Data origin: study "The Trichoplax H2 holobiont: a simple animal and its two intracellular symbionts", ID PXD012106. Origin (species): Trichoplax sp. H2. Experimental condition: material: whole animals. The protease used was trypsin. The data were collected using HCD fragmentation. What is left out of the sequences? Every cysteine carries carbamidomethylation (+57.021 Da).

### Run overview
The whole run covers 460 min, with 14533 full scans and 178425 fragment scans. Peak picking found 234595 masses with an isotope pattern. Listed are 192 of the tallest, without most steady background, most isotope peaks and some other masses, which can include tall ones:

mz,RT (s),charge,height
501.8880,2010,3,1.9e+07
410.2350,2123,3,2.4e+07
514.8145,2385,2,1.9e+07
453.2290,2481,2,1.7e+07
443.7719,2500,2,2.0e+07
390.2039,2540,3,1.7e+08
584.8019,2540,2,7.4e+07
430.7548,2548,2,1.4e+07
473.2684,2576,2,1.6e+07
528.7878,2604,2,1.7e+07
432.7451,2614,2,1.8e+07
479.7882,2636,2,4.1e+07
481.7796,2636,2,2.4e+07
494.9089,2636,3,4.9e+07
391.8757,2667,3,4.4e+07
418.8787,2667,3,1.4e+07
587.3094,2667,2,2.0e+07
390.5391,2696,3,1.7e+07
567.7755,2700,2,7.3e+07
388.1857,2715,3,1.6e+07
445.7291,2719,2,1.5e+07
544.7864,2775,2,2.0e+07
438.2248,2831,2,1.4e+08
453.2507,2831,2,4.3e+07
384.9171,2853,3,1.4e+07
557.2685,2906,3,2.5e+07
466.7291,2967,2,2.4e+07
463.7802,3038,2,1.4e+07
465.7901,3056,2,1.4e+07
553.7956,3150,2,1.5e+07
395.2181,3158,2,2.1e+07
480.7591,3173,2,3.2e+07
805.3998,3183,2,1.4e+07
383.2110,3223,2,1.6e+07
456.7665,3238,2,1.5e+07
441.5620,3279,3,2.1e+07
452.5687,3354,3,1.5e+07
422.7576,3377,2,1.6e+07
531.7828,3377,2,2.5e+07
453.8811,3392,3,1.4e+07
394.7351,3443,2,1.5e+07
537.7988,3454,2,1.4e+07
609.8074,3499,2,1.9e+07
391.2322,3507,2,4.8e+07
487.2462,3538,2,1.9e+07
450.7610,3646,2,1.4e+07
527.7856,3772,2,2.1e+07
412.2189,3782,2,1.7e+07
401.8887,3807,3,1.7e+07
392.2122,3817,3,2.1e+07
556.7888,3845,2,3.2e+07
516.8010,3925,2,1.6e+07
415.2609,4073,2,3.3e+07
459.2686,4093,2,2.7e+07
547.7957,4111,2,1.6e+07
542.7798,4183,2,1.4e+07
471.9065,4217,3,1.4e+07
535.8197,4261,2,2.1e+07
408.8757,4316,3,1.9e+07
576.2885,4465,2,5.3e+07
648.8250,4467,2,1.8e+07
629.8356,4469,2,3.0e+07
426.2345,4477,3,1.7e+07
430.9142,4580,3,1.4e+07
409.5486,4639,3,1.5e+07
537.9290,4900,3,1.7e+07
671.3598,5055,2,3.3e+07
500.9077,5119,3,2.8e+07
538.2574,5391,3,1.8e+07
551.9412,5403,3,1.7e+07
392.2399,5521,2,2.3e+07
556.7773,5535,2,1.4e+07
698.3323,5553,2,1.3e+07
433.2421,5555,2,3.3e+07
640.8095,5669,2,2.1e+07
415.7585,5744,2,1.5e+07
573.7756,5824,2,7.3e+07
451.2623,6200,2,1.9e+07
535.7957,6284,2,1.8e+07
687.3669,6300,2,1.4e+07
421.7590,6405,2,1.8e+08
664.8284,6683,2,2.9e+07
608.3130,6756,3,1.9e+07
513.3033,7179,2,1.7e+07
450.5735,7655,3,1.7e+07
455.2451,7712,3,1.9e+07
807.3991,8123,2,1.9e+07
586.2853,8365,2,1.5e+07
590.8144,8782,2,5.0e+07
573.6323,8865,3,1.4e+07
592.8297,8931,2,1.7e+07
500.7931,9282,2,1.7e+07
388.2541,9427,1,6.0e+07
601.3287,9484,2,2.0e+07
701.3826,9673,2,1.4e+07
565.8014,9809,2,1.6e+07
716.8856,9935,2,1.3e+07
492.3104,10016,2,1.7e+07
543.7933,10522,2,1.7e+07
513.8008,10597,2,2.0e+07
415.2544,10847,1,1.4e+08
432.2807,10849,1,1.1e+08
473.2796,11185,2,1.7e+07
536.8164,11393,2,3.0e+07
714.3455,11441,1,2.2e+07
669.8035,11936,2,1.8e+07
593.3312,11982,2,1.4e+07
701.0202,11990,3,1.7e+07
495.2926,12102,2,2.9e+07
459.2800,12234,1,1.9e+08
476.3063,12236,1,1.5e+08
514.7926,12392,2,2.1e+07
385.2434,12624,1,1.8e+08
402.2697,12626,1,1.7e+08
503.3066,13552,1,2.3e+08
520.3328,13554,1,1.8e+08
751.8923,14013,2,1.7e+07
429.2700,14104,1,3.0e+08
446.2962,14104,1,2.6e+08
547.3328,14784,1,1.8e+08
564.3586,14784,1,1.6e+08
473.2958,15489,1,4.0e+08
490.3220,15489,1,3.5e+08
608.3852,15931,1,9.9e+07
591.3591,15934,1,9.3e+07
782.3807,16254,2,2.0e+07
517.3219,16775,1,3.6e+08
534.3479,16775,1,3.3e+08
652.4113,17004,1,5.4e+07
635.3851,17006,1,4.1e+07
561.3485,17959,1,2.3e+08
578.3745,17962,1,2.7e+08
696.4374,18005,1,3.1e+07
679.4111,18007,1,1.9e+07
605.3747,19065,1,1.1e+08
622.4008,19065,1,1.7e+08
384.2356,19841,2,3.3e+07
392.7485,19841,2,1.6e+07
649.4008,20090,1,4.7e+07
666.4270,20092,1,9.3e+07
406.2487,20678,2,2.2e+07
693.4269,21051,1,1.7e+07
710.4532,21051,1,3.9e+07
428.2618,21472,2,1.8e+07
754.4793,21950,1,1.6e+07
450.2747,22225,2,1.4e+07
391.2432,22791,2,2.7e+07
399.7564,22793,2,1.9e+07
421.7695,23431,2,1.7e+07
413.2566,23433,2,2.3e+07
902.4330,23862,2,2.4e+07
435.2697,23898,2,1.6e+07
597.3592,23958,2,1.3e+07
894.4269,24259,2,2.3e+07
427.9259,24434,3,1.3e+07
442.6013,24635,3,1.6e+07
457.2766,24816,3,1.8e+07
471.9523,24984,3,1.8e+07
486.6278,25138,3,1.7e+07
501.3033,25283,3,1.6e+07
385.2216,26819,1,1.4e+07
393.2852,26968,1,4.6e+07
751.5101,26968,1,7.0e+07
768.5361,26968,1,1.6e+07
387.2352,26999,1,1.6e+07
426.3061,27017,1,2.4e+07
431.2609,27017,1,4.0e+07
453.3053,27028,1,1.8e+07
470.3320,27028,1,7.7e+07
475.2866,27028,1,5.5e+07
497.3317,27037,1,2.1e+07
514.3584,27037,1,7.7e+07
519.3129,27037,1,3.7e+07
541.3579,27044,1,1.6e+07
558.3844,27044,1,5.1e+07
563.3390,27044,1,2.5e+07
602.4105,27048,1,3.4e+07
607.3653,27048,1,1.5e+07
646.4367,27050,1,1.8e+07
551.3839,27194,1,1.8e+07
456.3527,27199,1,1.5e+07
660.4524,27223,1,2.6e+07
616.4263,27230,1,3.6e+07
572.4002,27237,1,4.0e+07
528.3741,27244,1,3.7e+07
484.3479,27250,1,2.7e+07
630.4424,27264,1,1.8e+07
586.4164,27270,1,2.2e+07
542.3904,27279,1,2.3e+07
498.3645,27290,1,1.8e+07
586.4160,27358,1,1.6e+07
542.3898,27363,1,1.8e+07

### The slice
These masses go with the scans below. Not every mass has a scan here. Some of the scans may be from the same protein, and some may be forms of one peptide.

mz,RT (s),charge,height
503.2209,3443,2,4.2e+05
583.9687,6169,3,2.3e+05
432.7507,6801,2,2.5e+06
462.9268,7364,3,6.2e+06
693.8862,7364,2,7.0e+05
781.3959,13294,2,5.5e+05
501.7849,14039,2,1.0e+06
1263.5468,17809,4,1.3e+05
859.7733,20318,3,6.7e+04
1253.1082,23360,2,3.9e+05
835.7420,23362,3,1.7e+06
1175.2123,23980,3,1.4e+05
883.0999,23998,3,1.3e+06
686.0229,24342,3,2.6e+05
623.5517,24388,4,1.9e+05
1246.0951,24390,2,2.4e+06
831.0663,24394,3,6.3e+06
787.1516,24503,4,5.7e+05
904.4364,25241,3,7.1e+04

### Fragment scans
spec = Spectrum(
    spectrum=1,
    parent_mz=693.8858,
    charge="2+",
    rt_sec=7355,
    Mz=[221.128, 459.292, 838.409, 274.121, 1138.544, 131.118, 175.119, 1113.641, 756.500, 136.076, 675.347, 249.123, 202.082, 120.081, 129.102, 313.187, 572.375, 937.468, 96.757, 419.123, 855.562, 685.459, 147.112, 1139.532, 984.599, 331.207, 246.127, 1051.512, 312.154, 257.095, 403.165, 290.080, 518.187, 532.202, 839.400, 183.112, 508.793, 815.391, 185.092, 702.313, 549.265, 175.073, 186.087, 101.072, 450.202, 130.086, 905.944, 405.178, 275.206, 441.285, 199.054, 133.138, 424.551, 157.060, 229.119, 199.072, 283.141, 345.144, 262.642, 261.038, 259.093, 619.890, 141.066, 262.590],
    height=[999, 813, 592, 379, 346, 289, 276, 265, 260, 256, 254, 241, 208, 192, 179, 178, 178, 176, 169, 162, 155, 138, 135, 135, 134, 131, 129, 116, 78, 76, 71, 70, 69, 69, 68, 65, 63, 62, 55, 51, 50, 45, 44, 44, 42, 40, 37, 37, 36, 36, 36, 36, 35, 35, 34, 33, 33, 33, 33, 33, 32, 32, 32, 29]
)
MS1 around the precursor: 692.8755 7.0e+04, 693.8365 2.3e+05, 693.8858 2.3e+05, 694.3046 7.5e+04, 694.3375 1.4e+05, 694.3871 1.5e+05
Sequences that fit:
1. ICEEVAIIPSKK (prob. 0.99)
Source protein: Small ribosomal subunit protein eS17 (TRIADDRAFT_37356, B3RRT8, Trichoplax adhaerens)
Ions assigned: 129.102 is y(1)-H2O, 130.086 is y(1)-NH3, 147.112 is y(1), 246.127 is a(2), 274.121 is b(2), 275.206 is y(2), 313.187 is int(PSK), 403.165 is b(3), 419.123 is int(CEE), 441.285 is y(4)-H2O, 459.292 is y(4), 518.187 is int(CEEV), 532.202 is b(4), 572.375 is y(5), 685.459 is y(6), 702.313 is b(6), 756.500 is y(7), 815.391 is b(7), 855.562 is y(8), 984.599 is y(9), 1113.641 is y(10)
Likely interfering peptide: TFSNVYTNEGVR, charge 2, m/z 693.84; its peaks: 175.119 is y(1), 249.123 is b(2), 331.207 is y(3), 549.265 is b(5), 937.468 is y(8), 1051.512 is y(9), 1138.544 is y(10)

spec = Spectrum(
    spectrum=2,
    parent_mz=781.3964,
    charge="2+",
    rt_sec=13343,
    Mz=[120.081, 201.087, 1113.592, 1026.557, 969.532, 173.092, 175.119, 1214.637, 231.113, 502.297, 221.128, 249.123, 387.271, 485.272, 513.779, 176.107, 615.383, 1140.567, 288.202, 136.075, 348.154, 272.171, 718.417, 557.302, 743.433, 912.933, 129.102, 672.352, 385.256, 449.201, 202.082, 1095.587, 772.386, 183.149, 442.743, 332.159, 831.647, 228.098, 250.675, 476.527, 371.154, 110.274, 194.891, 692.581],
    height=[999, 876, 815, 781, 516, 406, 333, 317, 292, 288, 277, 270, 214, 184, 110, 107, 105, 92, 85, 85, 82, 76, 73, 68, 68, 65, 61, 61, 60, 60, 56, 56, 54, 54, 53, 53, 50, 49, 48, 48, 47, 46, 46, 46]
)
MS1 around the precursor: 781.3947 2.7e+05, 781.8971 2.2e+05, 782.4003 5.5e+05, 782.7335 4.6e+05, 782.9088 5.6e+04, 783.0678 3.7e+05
Sequences that fit:
1. AEFTSGPEQLDVLR (prob. 0.99)
Source protein: Uncharacterized protein (TRIADDRAFT_63428, B3SAR2, Trichoplax adhaerens)
Ions assigned: 120.081 is immonium F, 173.092 is a(2), 175.119 is y(1), 201.087 is b(2), 221.128 is int(FT-CO), 231.113 is int(FT-H2O), 249.123 is int(FT), 288.202 is y(2), 348.154 is b(3), 371.154 is int(SGPE), 387.271 is y(3), 449.201 is b(4), 485.272 is y(8) 2+, 502.297 is y(4), 513.779 is y(9) 2+, 557.302 is y(10) 2+, 615.383 is y(5), 672.352 is y(12)-H2O 2+, 743.433 is y(6), 772.386 is prec-H2O 2+, 969.532 is y(8), 1026.557 is y(9), 1095.587 is y(10)-H2O, 1113.592 is y(10), 1214.637 is y(11)

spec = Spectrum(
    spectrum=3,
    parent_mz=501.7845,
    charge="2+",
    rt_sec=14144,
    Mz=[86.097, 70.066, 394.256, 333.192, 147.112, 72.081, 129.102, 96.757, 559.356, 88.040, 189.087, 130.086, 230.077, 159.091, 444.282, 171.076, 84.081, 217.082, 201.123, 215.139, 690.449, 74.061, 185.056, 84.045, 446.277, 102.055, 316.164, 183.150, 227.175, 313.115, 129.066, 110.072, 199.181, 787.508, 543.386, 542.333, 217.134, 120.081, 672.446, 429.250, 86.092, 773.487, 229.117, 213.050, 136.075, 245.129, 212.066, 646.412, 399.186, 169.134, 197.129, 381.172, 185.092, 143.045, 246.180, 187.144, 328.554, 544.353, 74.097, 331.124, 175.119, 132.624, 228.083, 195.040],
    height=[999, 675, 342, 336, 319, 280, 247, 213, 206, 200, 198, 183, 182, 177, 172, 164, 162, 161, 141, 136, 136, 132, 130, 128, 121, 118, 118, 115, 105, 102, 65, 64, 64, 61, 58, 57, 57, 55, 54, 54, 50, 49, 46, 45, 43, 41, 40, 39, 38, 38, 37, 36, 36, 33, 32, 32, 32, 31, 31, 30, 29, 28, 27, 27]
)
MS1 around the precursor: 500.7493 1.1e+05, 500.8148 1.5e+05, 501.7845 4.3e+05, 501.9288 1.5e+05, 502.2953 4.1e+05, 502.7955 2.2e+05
Sequences that fit:
1. DNTILLWK (prob. 0.99)
Source protein: Uncharacterized protein (TRIADDRAFT_63428, B3SAR2, Trichoplax adhaerens)
Ions assigned: 74.061 is immonium T, 84.081 is immonium K-NH3, 86.097 is immonium L/I, 88.040 is a(1), 129.102 is y(1)-H2O, 130.086 is y(1)-NH3, 147.112 is y(1), 159.091 is immonium W, 187.144 is int(TI-CO), 197.129 is int(TI-H2O), 199.181 is int(IL-CO), 212.066 is b(2)-H2O, 213.050 is b(2)-NH3, 215.139 is int(TI), 227.175 is int(IL), 230.077 is b(2), 313.115 is b(3)-H2O, 316.164 is y(2)-NH3, 331.124 is b(3), 333.192 is y(2), 429.250 is y(3)-NH3, 446.277 is y(3), 542.333 is y(4)-NH3, 559.356 is y(4), 672.446 is y(5), 773.487 is y(6)

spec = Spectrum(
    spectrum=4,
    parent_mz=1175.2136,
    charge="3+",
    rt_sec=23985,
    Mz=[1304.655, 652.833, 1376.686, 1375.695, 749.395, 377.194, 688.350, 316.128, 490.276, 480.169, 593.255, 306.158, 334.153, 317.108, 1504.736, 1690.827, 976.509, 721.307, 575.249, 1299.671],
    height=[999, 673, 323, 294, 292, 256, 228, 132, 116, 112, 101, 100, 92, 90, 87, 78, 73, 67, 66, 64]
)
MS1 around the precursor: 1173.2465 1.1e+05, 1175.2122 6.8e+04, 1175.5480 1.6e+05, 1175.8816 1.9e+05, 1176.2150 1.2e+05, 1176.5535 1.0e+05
Sequences that fit:
1. DSNYLQSTSGDYELLFWEAPSGSQVTSAIAMR (prob. 0.90)
Source protein: Uncharacterized protein (TRIADDRAFT_63428, B3SAR2, Trichoplax adhaerens)
Ions assigned: 306.158 is y(2), 316.128 is int(WE), 317.108 is b(3), 334.153 is int(FW), 377.194 is y(3), 480.169 is b(4), 490.276 is y(4), 575.249 is b(5)-H2O, 593.255 is b(5), 652.833 is y(13) 2+, 688.350 is y(14) 2+, 721.307 is b(6), 749.395 is y(7), 1304.655 is y(13), 1375.695 is y(14), 1504.736 is y(15), 1690.827 is y(16)

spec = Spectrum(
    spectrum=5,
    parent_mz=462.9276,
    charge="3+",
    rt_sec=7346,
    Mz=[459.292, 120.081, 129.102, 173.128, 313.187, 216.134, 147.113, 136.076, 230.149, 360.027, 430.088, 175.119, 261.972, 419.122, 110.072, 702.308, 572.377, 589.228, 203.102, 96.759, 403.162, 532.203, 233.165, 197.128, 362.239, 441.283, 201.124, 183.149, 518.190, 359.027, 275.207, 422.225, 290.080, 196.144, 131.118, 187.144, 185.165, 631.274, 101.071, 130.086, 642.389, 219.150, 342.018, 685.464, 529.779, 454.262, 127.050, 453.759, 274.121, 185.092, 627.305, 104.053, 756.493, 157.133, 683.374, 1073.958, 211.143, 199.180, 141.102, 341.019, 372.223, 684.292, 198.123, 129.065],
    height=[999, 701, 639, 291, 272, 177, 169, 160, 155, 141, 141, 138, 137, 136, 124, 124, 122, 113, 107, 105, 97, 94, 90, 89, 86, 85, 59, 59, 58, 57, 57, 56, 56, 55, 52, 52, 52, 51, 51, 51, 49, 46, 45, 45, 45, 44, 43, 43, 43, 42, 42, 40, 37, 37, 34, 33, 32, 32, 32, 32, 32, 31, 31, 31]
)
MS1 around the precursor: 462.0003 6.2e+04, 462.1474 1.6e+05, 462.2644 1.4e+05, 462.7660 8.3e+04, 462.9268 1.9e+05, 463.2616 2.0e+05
Same neutral mass as scan 1, at another charge and at about the same time. The peaks in common include that scan's b(4), b(6), y(1), y(2), y(4), y(5), y(6) and y(7).
Sequences that fit:
1. ICEEVAIIPSKK (prob. 0.99)
Source protein: Small ribosomal subunit protein eS17 (TRIADDRAFT_37356, B3RRT8, Trichoplax adhaerens)
Ions assigned: 129.102 is y(1)-H2O, 130.086 is y(1)-NH3, 147.113 is y(1), 230.149 is y(4) 2+, 274.121 is b(2), 275.207 is y(2), 313.187 is int(PSK), 362.239 is y(3), 403.162 is b(3), 419.122 is int(CEE), 441.283 is y(4)-H2O, 459.292 is y(4), 518.190 is int(CEEV), 532.203 is b(4), 572.377 is y(5), 631.274 is b(5), 685.464 is y(6), 702.308 is b(6), 756.493 is y(7)

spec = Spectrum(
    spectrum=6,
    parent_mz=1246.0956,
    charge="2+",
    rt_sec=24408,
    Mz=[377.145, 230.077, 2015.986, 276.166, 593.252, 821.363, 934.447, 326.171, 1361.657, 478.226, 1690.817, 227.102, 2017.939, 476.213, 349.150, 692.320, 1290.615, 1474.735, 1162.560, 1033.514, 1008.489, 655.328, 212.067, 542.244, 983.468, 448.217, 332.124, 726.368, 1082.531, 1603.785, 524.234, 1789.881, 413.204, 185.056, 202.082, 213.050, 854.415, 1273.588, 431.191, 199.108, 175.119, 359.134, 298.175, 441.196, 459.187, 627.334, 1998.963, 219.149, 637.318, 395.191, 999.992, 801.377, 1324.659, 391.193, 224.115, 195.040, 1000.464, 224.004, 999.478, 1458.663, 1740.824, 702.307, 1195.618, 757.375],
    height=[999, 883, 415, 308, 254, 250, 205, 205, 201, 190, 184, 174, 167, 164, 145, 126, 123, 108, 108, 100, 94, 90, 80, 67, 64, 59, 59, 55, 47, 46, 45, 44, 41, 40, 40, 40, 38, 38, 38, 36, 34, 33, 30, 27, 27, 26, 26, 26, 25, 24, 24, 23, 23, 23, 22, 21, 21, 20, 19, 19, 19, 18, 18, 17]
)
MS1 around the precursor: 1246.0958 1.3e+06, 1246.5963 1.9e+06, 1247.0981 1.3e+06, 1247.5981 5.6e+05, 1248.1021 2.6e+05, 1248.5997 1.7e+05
Sequences that fit:
1. DNFVPEVSELAQEVIEVDSDTR (prob. 0.99)
Source protein: Small ribosomal subunit protein eS17 (TRIADDRAFT_37356, B3RRT8, Trichoplax adhaerens)
Ions assigned: 175.119 is y(1), 199.108 is int(PE-CO), 202.082 is a(2), 212.067 is b(2)-H2O, 213.050 is b(2)-NH3, 227.102 is int(PE), 230.077 is b(2), 276.166 is y(2), 326.171 is int(VPE), 349.150 is a(3), 359.134 is b(3)-H2O, 377.145 is b(3), 391.193 is y(3), 413.204 is int(PEVS), 448.217 is a(4), 459.187 is b(4)-NH3, 476.213 is b(4), 478.226 is y(4), 542.244 is int(PEVSE), 593.252 is y(5), 655.328 is int(PEVSEL), 692.320 is y(6), 702.307 is b(6), 801.377 is b(7), 821.363 is y(7), 934.447 is y(8), 999.478 is y(18)-H2O 2+, 1008.489 is y(18) 2+, 1033.514 is y(9), 1162.560 is y(10), 1273.588 is y(11)-NH3, 1290.615 is y(11), 1361.657 is y(12), 1458.663 is b(13), 1474.735 is y(13), 1603.785 is y(14), 1690.817 is y(15), 1789.881 is y(16), 1998.963 is y(18)-NH3, 2015.986 is y(18)

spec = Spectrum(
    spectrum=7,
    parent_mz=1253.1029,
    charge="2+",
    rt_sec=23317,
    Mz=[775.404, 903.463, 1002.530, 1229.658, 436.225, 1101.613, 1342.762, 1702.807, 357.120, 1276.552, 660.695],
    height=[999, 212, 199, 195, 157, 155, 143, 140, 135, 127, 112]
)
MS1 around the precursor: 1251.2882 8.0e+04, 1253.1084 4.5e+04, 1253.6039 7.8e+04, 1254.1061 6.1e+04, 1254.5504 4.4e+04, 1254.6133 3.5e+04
Sequences that fit:
1. EMNVMDDITNLQVVQPIENFR (prob. 0.90)
Source protein: Small ribosomal subunit protein eS17 (TRIADDRAFT_37356, B3RRT8, Trichoplax adhaerens)
Ions assigned: 357.120 is b(3)-H2O, 436.225 is y(3), 775.404 is y(6), 903.463 is y(7), 1002.530 is y(8), 1101.613 is y(9), 1229.658 is y(10), 1276.552 is b(11), 1342.762 is y(11)

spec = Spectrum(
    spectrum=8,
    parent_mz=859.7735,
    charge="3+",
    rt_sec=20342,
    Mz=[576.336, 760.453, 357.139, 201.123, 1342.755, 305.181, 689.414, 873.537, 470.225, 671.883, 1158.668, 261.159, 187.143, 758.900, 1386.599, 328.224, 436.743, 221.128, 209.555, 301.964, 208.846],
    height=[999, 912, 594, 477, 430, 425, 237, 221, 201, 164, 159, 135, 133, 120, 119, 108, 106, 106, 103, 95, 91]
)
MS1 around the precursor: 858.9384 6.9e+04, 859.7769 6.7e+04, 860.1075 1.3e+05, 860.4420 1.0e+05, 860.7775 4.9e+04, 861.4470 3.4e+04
Sequences that fit:
1. SIEEGAQSATFNPSGDLIAIGTITGK (prob. 0.90)
Source protein: Uncharacterized protein (TRIADDRAFT_63428, B3SAR2, Trichoplax adhaerens)
Ions assigned: 201.123 is b(2), 305.181 is y(3), 357.139 is int(PSGD), 470.225 is int(PSGDL), 576.336 is y(6), 671.883 is y(14) 2+, 689.414 is y(7), 760.453 is y(8), 873.537 is y(9), 1158.668 is y(12), 1342.755 is y(14)

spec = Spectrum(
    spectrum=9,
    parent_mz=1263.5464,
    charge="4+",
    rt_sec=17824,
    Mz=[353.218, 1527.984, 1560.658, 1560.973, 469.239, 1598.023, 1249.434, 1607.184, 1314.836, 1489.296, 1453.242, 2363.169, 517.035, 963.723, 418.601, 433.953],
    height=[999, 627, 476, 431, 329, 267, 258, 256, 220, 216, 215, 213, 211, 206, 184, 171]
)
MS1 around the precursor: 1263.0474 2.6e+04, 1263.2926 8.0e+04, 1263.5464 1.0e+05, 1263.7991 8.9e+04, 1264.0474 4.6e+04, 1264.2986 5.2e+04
Sequences that fit: no reliable match

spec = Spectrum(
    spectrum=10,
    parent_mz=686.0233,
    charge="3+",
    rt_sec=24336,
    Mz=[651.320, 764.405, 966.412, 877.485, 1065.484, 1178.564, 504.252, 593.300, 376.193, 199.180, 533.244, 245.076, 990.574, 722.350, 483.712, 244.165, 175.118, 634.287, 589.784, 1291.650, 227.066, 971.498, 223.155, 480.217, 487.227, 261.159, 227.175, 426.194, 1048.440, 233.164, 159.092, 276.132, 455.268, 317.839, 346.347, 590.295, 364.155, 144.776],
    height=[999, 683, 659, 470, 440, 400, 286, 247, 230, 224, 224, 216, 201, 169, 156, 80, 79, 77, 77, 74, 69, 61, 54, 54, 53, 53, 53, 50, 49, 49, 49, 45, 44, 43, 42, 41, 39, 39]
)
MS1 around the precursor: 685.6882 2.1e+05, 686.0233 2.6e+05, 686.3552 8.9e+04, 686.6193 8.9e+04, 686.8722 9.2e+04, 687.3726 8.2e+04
Sequences that fit:
1. HIDNLEEDVLLLFQNSR as its M+1 isotope (prob. 0.99)
Source protein: Uncharacterized protein (TRIADDRAFT_58909, B3S405, Trichoplax adhaerens)
Ions assigned: 175.118 is y(1), 199.180 is int(LL-CO), 223.155 is a(2), 227.066 is int(ED-H2O), 227.175 is int(LL), 233.164 is int(LF-CO), 245.076 is int(ED), 261.159 is int(LF), 276.132 is int(FQ), 376.193 is y(3), 426.194 is b(7) 2+, 480.217 is b(4), 483.712 is b(8) 2+, 487.227 is y(4)-NH3, 504.252 is y(4), 533.244 is b(9) 2+, 589.784 is b(10) 2+, 593.300 is b(5), 634.287 is y(5)-NH3, 651.320 is y(5), 722.350 is b(6), 764.405 is y(6), 877.485 is y(7), 966.412 is b(8), 990.574 is y(8), 1048.440 is b(9)-NH3, 1065.484 is b(9), 1178.564 is b(10), 1291.650 is b(11)

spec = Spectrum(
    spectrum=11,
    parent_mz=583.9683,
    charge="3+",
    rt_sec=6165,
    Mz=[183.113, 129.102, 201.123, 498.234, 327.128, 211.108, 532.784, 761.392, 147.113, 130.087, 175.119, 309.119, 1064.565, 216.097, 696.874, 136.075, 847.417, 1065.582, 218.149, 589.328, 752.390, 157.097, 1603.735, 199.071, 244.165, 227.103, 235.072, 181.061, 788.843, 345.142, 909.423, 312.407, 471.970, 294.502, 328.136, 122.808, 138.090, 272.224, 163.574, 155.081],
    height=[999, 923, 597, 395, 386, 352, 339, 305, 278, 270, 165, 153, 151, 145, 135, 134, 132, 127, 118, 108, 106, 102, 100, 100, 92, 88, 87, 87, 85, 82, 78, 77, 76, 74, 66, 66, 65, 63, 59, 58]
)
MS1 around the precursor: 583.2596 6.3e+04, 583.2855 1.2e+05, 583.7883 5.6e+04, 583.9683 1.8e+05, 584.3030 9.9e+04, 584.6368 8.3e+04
Sequences that fit:
1. EVESQLPEKTEYVAK (prob. 0.90)
Source protein: Uncharacterized protein (TRIADDRAFT_58909, B3S405, Trichoplax adhaerens)
Ions assigned: 129.102 is y(1)-H2O, 130.087 is y(1)-NH3, 136.075 is immonium Y, 147.113 is y(1), 201.123 is a(2), 211.108 is b(2)-H2O, 218.149 is y(2), 327.128 is int(ESQ-H2O), 345.142 is int(ESQ), 532.784 is y(9) 2+, 589.328 is y(10) 2+, 696.874 is y(12) 2+, 752.390 is y(13)-H2O 2+, 761.392 is y(13) 2+, 1064.565 is y(9)

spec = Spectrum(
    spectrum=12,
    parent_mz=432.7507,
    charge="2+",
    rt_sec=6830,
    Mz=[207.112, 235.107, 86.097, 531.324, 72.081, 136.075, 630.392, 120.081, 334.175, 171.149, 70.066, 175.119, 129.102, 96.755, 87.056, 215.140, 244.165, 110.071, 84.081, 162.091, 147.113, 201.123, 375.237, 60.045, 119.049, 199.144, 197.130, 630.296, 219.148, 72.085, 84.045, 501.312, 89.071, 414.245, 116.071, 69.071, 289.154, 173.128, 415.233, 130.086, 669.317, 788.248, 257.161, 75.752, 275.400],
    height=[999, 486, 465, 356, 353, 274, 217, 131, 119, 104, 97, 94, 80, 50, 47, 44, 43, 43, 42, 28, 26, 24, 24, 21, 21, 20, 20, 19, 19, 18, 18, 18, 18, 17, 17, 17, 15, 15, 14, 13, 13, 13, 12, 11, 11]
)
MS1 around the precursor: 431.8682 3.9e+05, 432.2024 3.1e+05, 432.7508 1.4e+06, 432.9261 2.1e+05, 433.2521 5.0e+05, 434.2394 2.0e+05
Sequences that fit:
1. SFVVGTVR (prob. 0.90)
Source protein: Uncharacterized protein (TRIADDRAFT_63428, B3SAR2, Trichoplax adhaerens)
Ions assigned: 60.045 is a(1), 72.081 is immonium V, 120.081 is immonium F, 171.149 is int(VV-CO), 173.128 is int(TV-CO), 175.119 is y(1), 199.144 is int(VV), 201.123 is int(TV), 207.112 is a(2), 235.107 is b(2), 257.161 is y(2)-NH3, 334.175 is b(3), 375.237 is y(3), 414.245 is y(4)-H2O, 415.233 is b(4)-H2O, 531.324 is y(5), 630.392 is y(6)

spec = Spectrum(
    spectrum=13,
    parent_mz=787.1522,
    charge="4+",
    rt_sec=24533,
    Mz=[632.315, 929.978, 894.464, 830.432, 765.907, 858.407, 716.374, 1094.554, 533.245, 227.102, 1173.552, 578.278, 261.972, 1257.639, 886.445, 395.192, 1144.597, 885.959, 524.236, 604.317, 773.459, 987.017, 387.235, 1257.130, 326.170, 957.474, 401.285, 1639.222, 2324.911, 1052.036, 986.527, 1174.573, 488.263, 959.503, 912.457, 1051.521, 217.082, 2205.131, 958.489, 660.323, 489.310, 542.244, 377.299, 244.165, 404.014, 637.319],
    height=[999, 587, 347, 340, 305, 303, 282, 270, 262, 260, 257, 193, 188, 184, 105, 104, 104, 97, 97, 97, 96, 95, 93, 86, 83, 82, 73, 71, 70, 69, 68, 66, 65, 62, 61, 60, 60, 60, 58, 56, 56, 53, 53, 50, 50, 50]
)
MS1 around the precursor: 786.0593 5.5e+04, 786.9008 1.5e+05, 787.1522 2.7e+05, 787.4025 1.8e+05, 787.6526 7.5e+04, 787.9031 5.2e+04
Sequences that fit:
1. RDNFVPEVSELAQEVIEVDSDTRDLLR as its M+1 isotope (prob. 0.99)
Source protein: Small ribosomal subunit protein eS17 (TRIADDRAFT_37356, B3RRT8, Trichoplax adhaerens)
Ions assigned: 217.082 is int(SE), 227.102 is int(PE), 326.170 is int(VPE), 387.235 is y(6) 2+, 401.285 is y(3), 488.263 is y(8) 2+, 533.245 is b(4), 542.244 is int(PEVSE), 578.278 is b(10)-H2O 2+, 604.317 is a(5), 632.315 is b(5), 716.374 is y(12) 2+, 765.907 is y(13) 2+, 773.459 is y(6), 830.432 is y(14) 2+, 858.407 is b(7), 894.464 is y(15) 2+, 929.978 is y(16) 2+, 957.474 is b(8), 958.489 is y(25) 3+, 986.527 is y(17) 2+, 1094.554 is y(19) 2+, 1173.552 is b(10), 1257.130 is y(22) 2+, 1257.639 is y(22) 2+ isotope

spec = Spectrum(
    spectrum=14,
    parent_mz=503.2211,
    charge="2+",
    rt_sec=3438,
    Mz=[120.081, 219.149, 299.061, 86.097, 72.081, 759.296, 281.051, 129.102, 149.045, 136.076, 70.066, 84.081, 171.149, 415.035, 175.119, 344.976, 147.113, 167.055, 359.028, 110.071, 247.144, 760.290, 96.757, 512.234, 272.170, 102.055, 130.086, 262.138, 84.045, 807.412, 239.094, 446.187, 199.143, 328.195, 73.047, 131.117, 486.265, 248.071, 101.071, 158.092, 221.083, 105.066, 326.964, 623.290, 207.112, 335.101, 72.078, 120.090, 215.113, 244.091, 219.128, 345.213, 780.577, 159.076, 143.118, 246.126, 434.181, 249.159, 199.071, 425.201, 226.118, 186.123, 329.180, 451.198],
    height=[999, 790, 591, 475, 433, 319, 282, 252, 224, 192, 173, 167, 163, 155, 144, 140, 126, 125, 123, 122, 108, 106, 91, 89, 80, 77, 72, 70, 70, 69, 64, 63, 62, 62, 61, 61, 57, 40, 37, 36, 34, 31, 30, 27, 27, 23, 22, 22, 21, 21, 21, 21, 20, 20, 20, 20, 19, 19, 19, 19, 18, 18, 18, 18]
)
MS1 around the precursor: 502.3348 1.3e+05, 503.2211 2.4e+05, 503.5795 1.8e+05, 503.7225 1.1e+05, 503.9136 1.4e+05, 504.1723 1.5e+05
Sequences that fit:
1. FVSCSYDK (prob. 0.99)
Source protein: Uncharacterized protein (TRIADDRAFT_63428, B3SAR2, Trichoplax adhaerens)
Ions assigned: 72.081 is immonium V, 84.081 is immonium K-NH3, 120.081 is immonium F, 129.102 is y(1)-H2O, 130.086 is y(1)-NH3, 136.076 is immonium Y, 147.113 is y(1), 219.149 is a(2), 247.144 is b(2), 248.071 is int(SC), 262.138 is y(2), 335.101 is int(SCS), 425.201 is y(3), 512.234 is y(4), 759.296 is y(6)

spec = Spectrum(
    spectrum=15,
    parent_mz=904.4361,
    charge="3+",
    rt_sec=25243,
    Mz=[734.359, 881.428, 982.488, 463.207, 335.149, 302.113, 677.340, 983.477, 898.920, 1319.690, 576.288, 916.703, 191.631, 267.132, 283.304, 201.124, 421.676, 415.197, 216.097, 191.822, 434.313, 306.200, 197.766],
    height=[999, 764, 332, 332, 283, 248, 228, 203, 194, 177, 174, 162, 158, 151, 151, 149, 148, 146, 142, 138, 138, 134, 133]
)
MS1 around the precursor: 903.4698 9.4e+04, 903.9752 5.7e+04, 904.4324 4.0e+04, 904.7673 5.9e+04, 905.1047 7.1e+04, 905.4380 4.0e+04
Sequences that fit:
1. SVDGDNTEAILSLWDLTFGTLQCR (prob. 0.90)
Source protein: Nucleolar protein 11 (TRIADDRAFT_53635, B3RPR4, Trichoplax adhaerens)
Ions assigned: 201.124 is int(LS), 216.097 is int(NT), 302.113 is int(WD), 335.149 is y(2), 415.197 is int(LWD), 463.207 is y(3), 576.288 is y(4), 677.340 is y(5), 734.359 is y(6), 881.428 is y(7)

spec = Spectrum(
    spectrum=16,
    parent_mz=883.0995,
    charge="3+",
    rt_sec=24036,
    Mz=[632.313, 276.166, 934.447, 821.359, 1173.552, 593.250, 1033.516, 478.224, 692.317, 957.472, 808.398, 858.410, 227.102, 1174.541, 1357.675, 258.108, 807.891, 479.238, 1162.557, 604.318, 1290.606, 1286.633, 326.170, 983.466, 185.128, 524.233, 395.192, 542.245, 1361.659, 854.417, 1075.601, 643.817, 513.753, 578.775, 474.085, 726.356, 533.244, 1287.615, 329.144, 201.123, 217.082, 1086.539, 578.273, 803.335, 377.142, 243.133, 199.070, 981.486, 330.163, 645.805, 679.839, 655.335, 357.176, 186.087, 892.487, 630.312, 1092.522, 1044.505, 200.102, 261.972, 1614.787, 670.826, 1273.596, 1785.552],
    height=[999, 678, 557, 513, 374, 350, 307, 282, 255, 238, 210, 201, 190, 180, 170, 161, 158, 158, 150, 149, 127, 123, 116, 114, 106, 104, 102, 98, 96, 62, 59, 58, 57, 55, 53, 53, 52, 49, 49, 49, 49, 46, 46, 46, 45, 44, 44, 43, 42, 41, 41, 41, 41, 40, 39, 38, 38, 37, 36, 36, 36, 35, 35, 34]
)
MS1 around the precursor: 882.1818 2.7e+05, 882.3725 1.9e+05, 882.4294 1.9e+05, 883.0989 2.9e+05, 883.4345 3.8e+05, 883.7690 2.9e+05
Compared with scan 6, this peptide measures about 156.10 Da heavier. Shared peaks include that scan's y(5), y(6), y(7), y(8), y(9), y(10), y(11) and y(12). Moved by the same mass: scan 6's b(3) to 533.244 (b(4) here), b(4) to 632.313 (b(5) here), b(6) to 858.410 (b(7) here), b(7) to 957.472 (b(8) here), b(13) to 1614.787 (b(14) here).
Sequences that fit:
1. RDNFVPEVSELAQEVIEVDSDTR (prob. 0.99)
Source protein: Small ribosomal subunit protein eS17 (TRIADDRAFT_37356, B3RRT8, Trichoplax adhaerens)
Ions assigned: 185.128 is int(LA), 199.070 is int(SE-H2O), 200.102 is int(AQ), 217.082 is int(SE), 227.102 is int(PE), 243.133 is int(EL), 258.108 is int(QE), 276.166 is y(2), 326.170 is int(VPE), 329.144 is int(AQE), 330.163 is int(SEL), 357.176 is int(QEV), 377.142 is int(DNF), 478.224 is y(4), 479.238 is b(8) 2+, 513.753 is b(9)-H2O 2+, 533.244 is b(4), 542.245 is int(PEVSE), 578.273 is b(10)-H2O 2+, 578.775 is b(10)-NH3 2+, 593.250 is y(5), 604.318 is a(5), 632.313 is b(5), 643.817 is b(11) 2+, 645.805 is y(11) 2+, 670.826 is b(12)-NH3 2+, 692.317 is y(6), 807.891 is b(14) 2+, 808.398 is b(14) 2+ isotope, 821.359 is y(7), 858.410 is b(7), 934.447 is y(8), 957.472 is b(8), 1033.516 is y(9), 1044.505 is b(9), 1162.557 is y(10), 1173.552 is b(10), 1273.596 is y(11)-NH3, 1286.633 is b(11), 1290.606 is y(11), 1357.675 is b(12), 1361.659 is y(12), 1614.787 is b(14)

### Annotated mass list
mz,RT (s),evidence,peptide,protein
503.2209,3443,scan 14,FVSCSYDK,Uncharacterized protein (B3SAR2)
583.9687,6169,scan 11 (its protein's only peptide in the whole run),EVESQLPEKTEYVAK,Uncharacterized protein (B3S405) (rests on one peptide)
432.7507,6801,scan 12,SFVVGTVR,Uncharacterized protein (B3SAR2)
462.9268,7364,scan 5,ICEEVAIIPSKK,Small ribosomal subunit protein eS17 (B3RRT8)
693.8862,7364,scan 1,ICEEVAIIPSKK,Small ribosomal subunit protein eS17 (B3RRT8)
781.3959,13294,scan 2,AEFTSGPEQLDVLR,Uncharacterized protein (B3SAR2)
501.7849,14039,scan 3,DNTILLWK,Uncharacterized protein (B3SAR2)
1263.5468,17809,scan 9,not assigned,-
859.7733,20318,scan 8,SIEEGAQSATFNPSGDLIAIGTITGK,Uncharacterized protein (B3SAR2)
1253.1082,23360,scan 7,EMNVMDDITNLQVVQPIENFR,Small ribosomal subunit protein eS17 (B3RRT8)
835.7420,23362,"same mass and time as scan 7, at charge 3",EMNVMDDITNLQVVQPIENFR,Small ribosomal subunit protein eS17 (B3RRT8)
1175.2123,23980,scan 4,DSNYLQSTSGDYELLFWEAPSGSQVTSAIAMR,Uncharacterized protein (B3SAR2)
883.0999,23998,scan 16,RDNFVPEVSELAQEVIEVDSDTR,Small ribosomal subunit protein eS17 (B3RRT8)
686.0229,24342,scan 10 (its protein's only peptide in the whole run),HIDNLEEDVLLLFQNSR as its M+1 isotope,Uncharacterized protein (B3S405) (rests on one peptide)
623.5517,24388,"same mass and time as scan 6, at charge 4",DNFVPEVSELAQEVIEVDSDTR,Small ribosomal subunit protein eS17 (B3RRT8)
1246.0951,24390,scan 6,DNFVPEVSELAQEVIEVDSDTR,Small ribosomal subunit protein eS17 (B3RRT8)
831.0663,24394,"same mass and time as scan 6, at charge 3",DNFVPEVSELAQEVIEVDSDTR,Small ribosomal subunit protein eS17 (B3RRT8)
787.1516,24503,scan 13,RDNFVPEVSELAQEVIEVDSDTRDLLR as its M+1 isotope,Small ribosomal subunit protein eS17 (B3RRT8)
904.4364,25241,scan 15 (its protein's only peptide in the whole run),SVDGDNTEAILSLWDLTFGTLQCR,Nucleolar protein 11 (B3RPR4) (rests on one peptide)

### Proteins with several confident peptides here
- Scans 1, 5, 6, 7, 13 and 16: 5 peptides of Small ribosomal subunit protein eS17 (TRIADDRAFT_37356, B3RRT8, Trichoplax adhaerens). These scans cover residues 34-45 and 81-128 of its 135 residues.
- Scans 2, 3, 4, 8, 12 and 14: 6 peptides of Uncharacterized protein (TRIADDRAFT_63428, B3SAR2, Trichoplax adhaerens). These scans cover residues 428-435, 474-481, 498-523, 536-549, 599-630 and 722-729 of its 735 residues.
- Scans 10 and 11: 2 peptides of Uncharacterized protein (TRIADDRAFT_58909, B3S405, Trichoplax adhaerens). These scans cover residues 766-780 and 1241-1257 of its 1351 residues.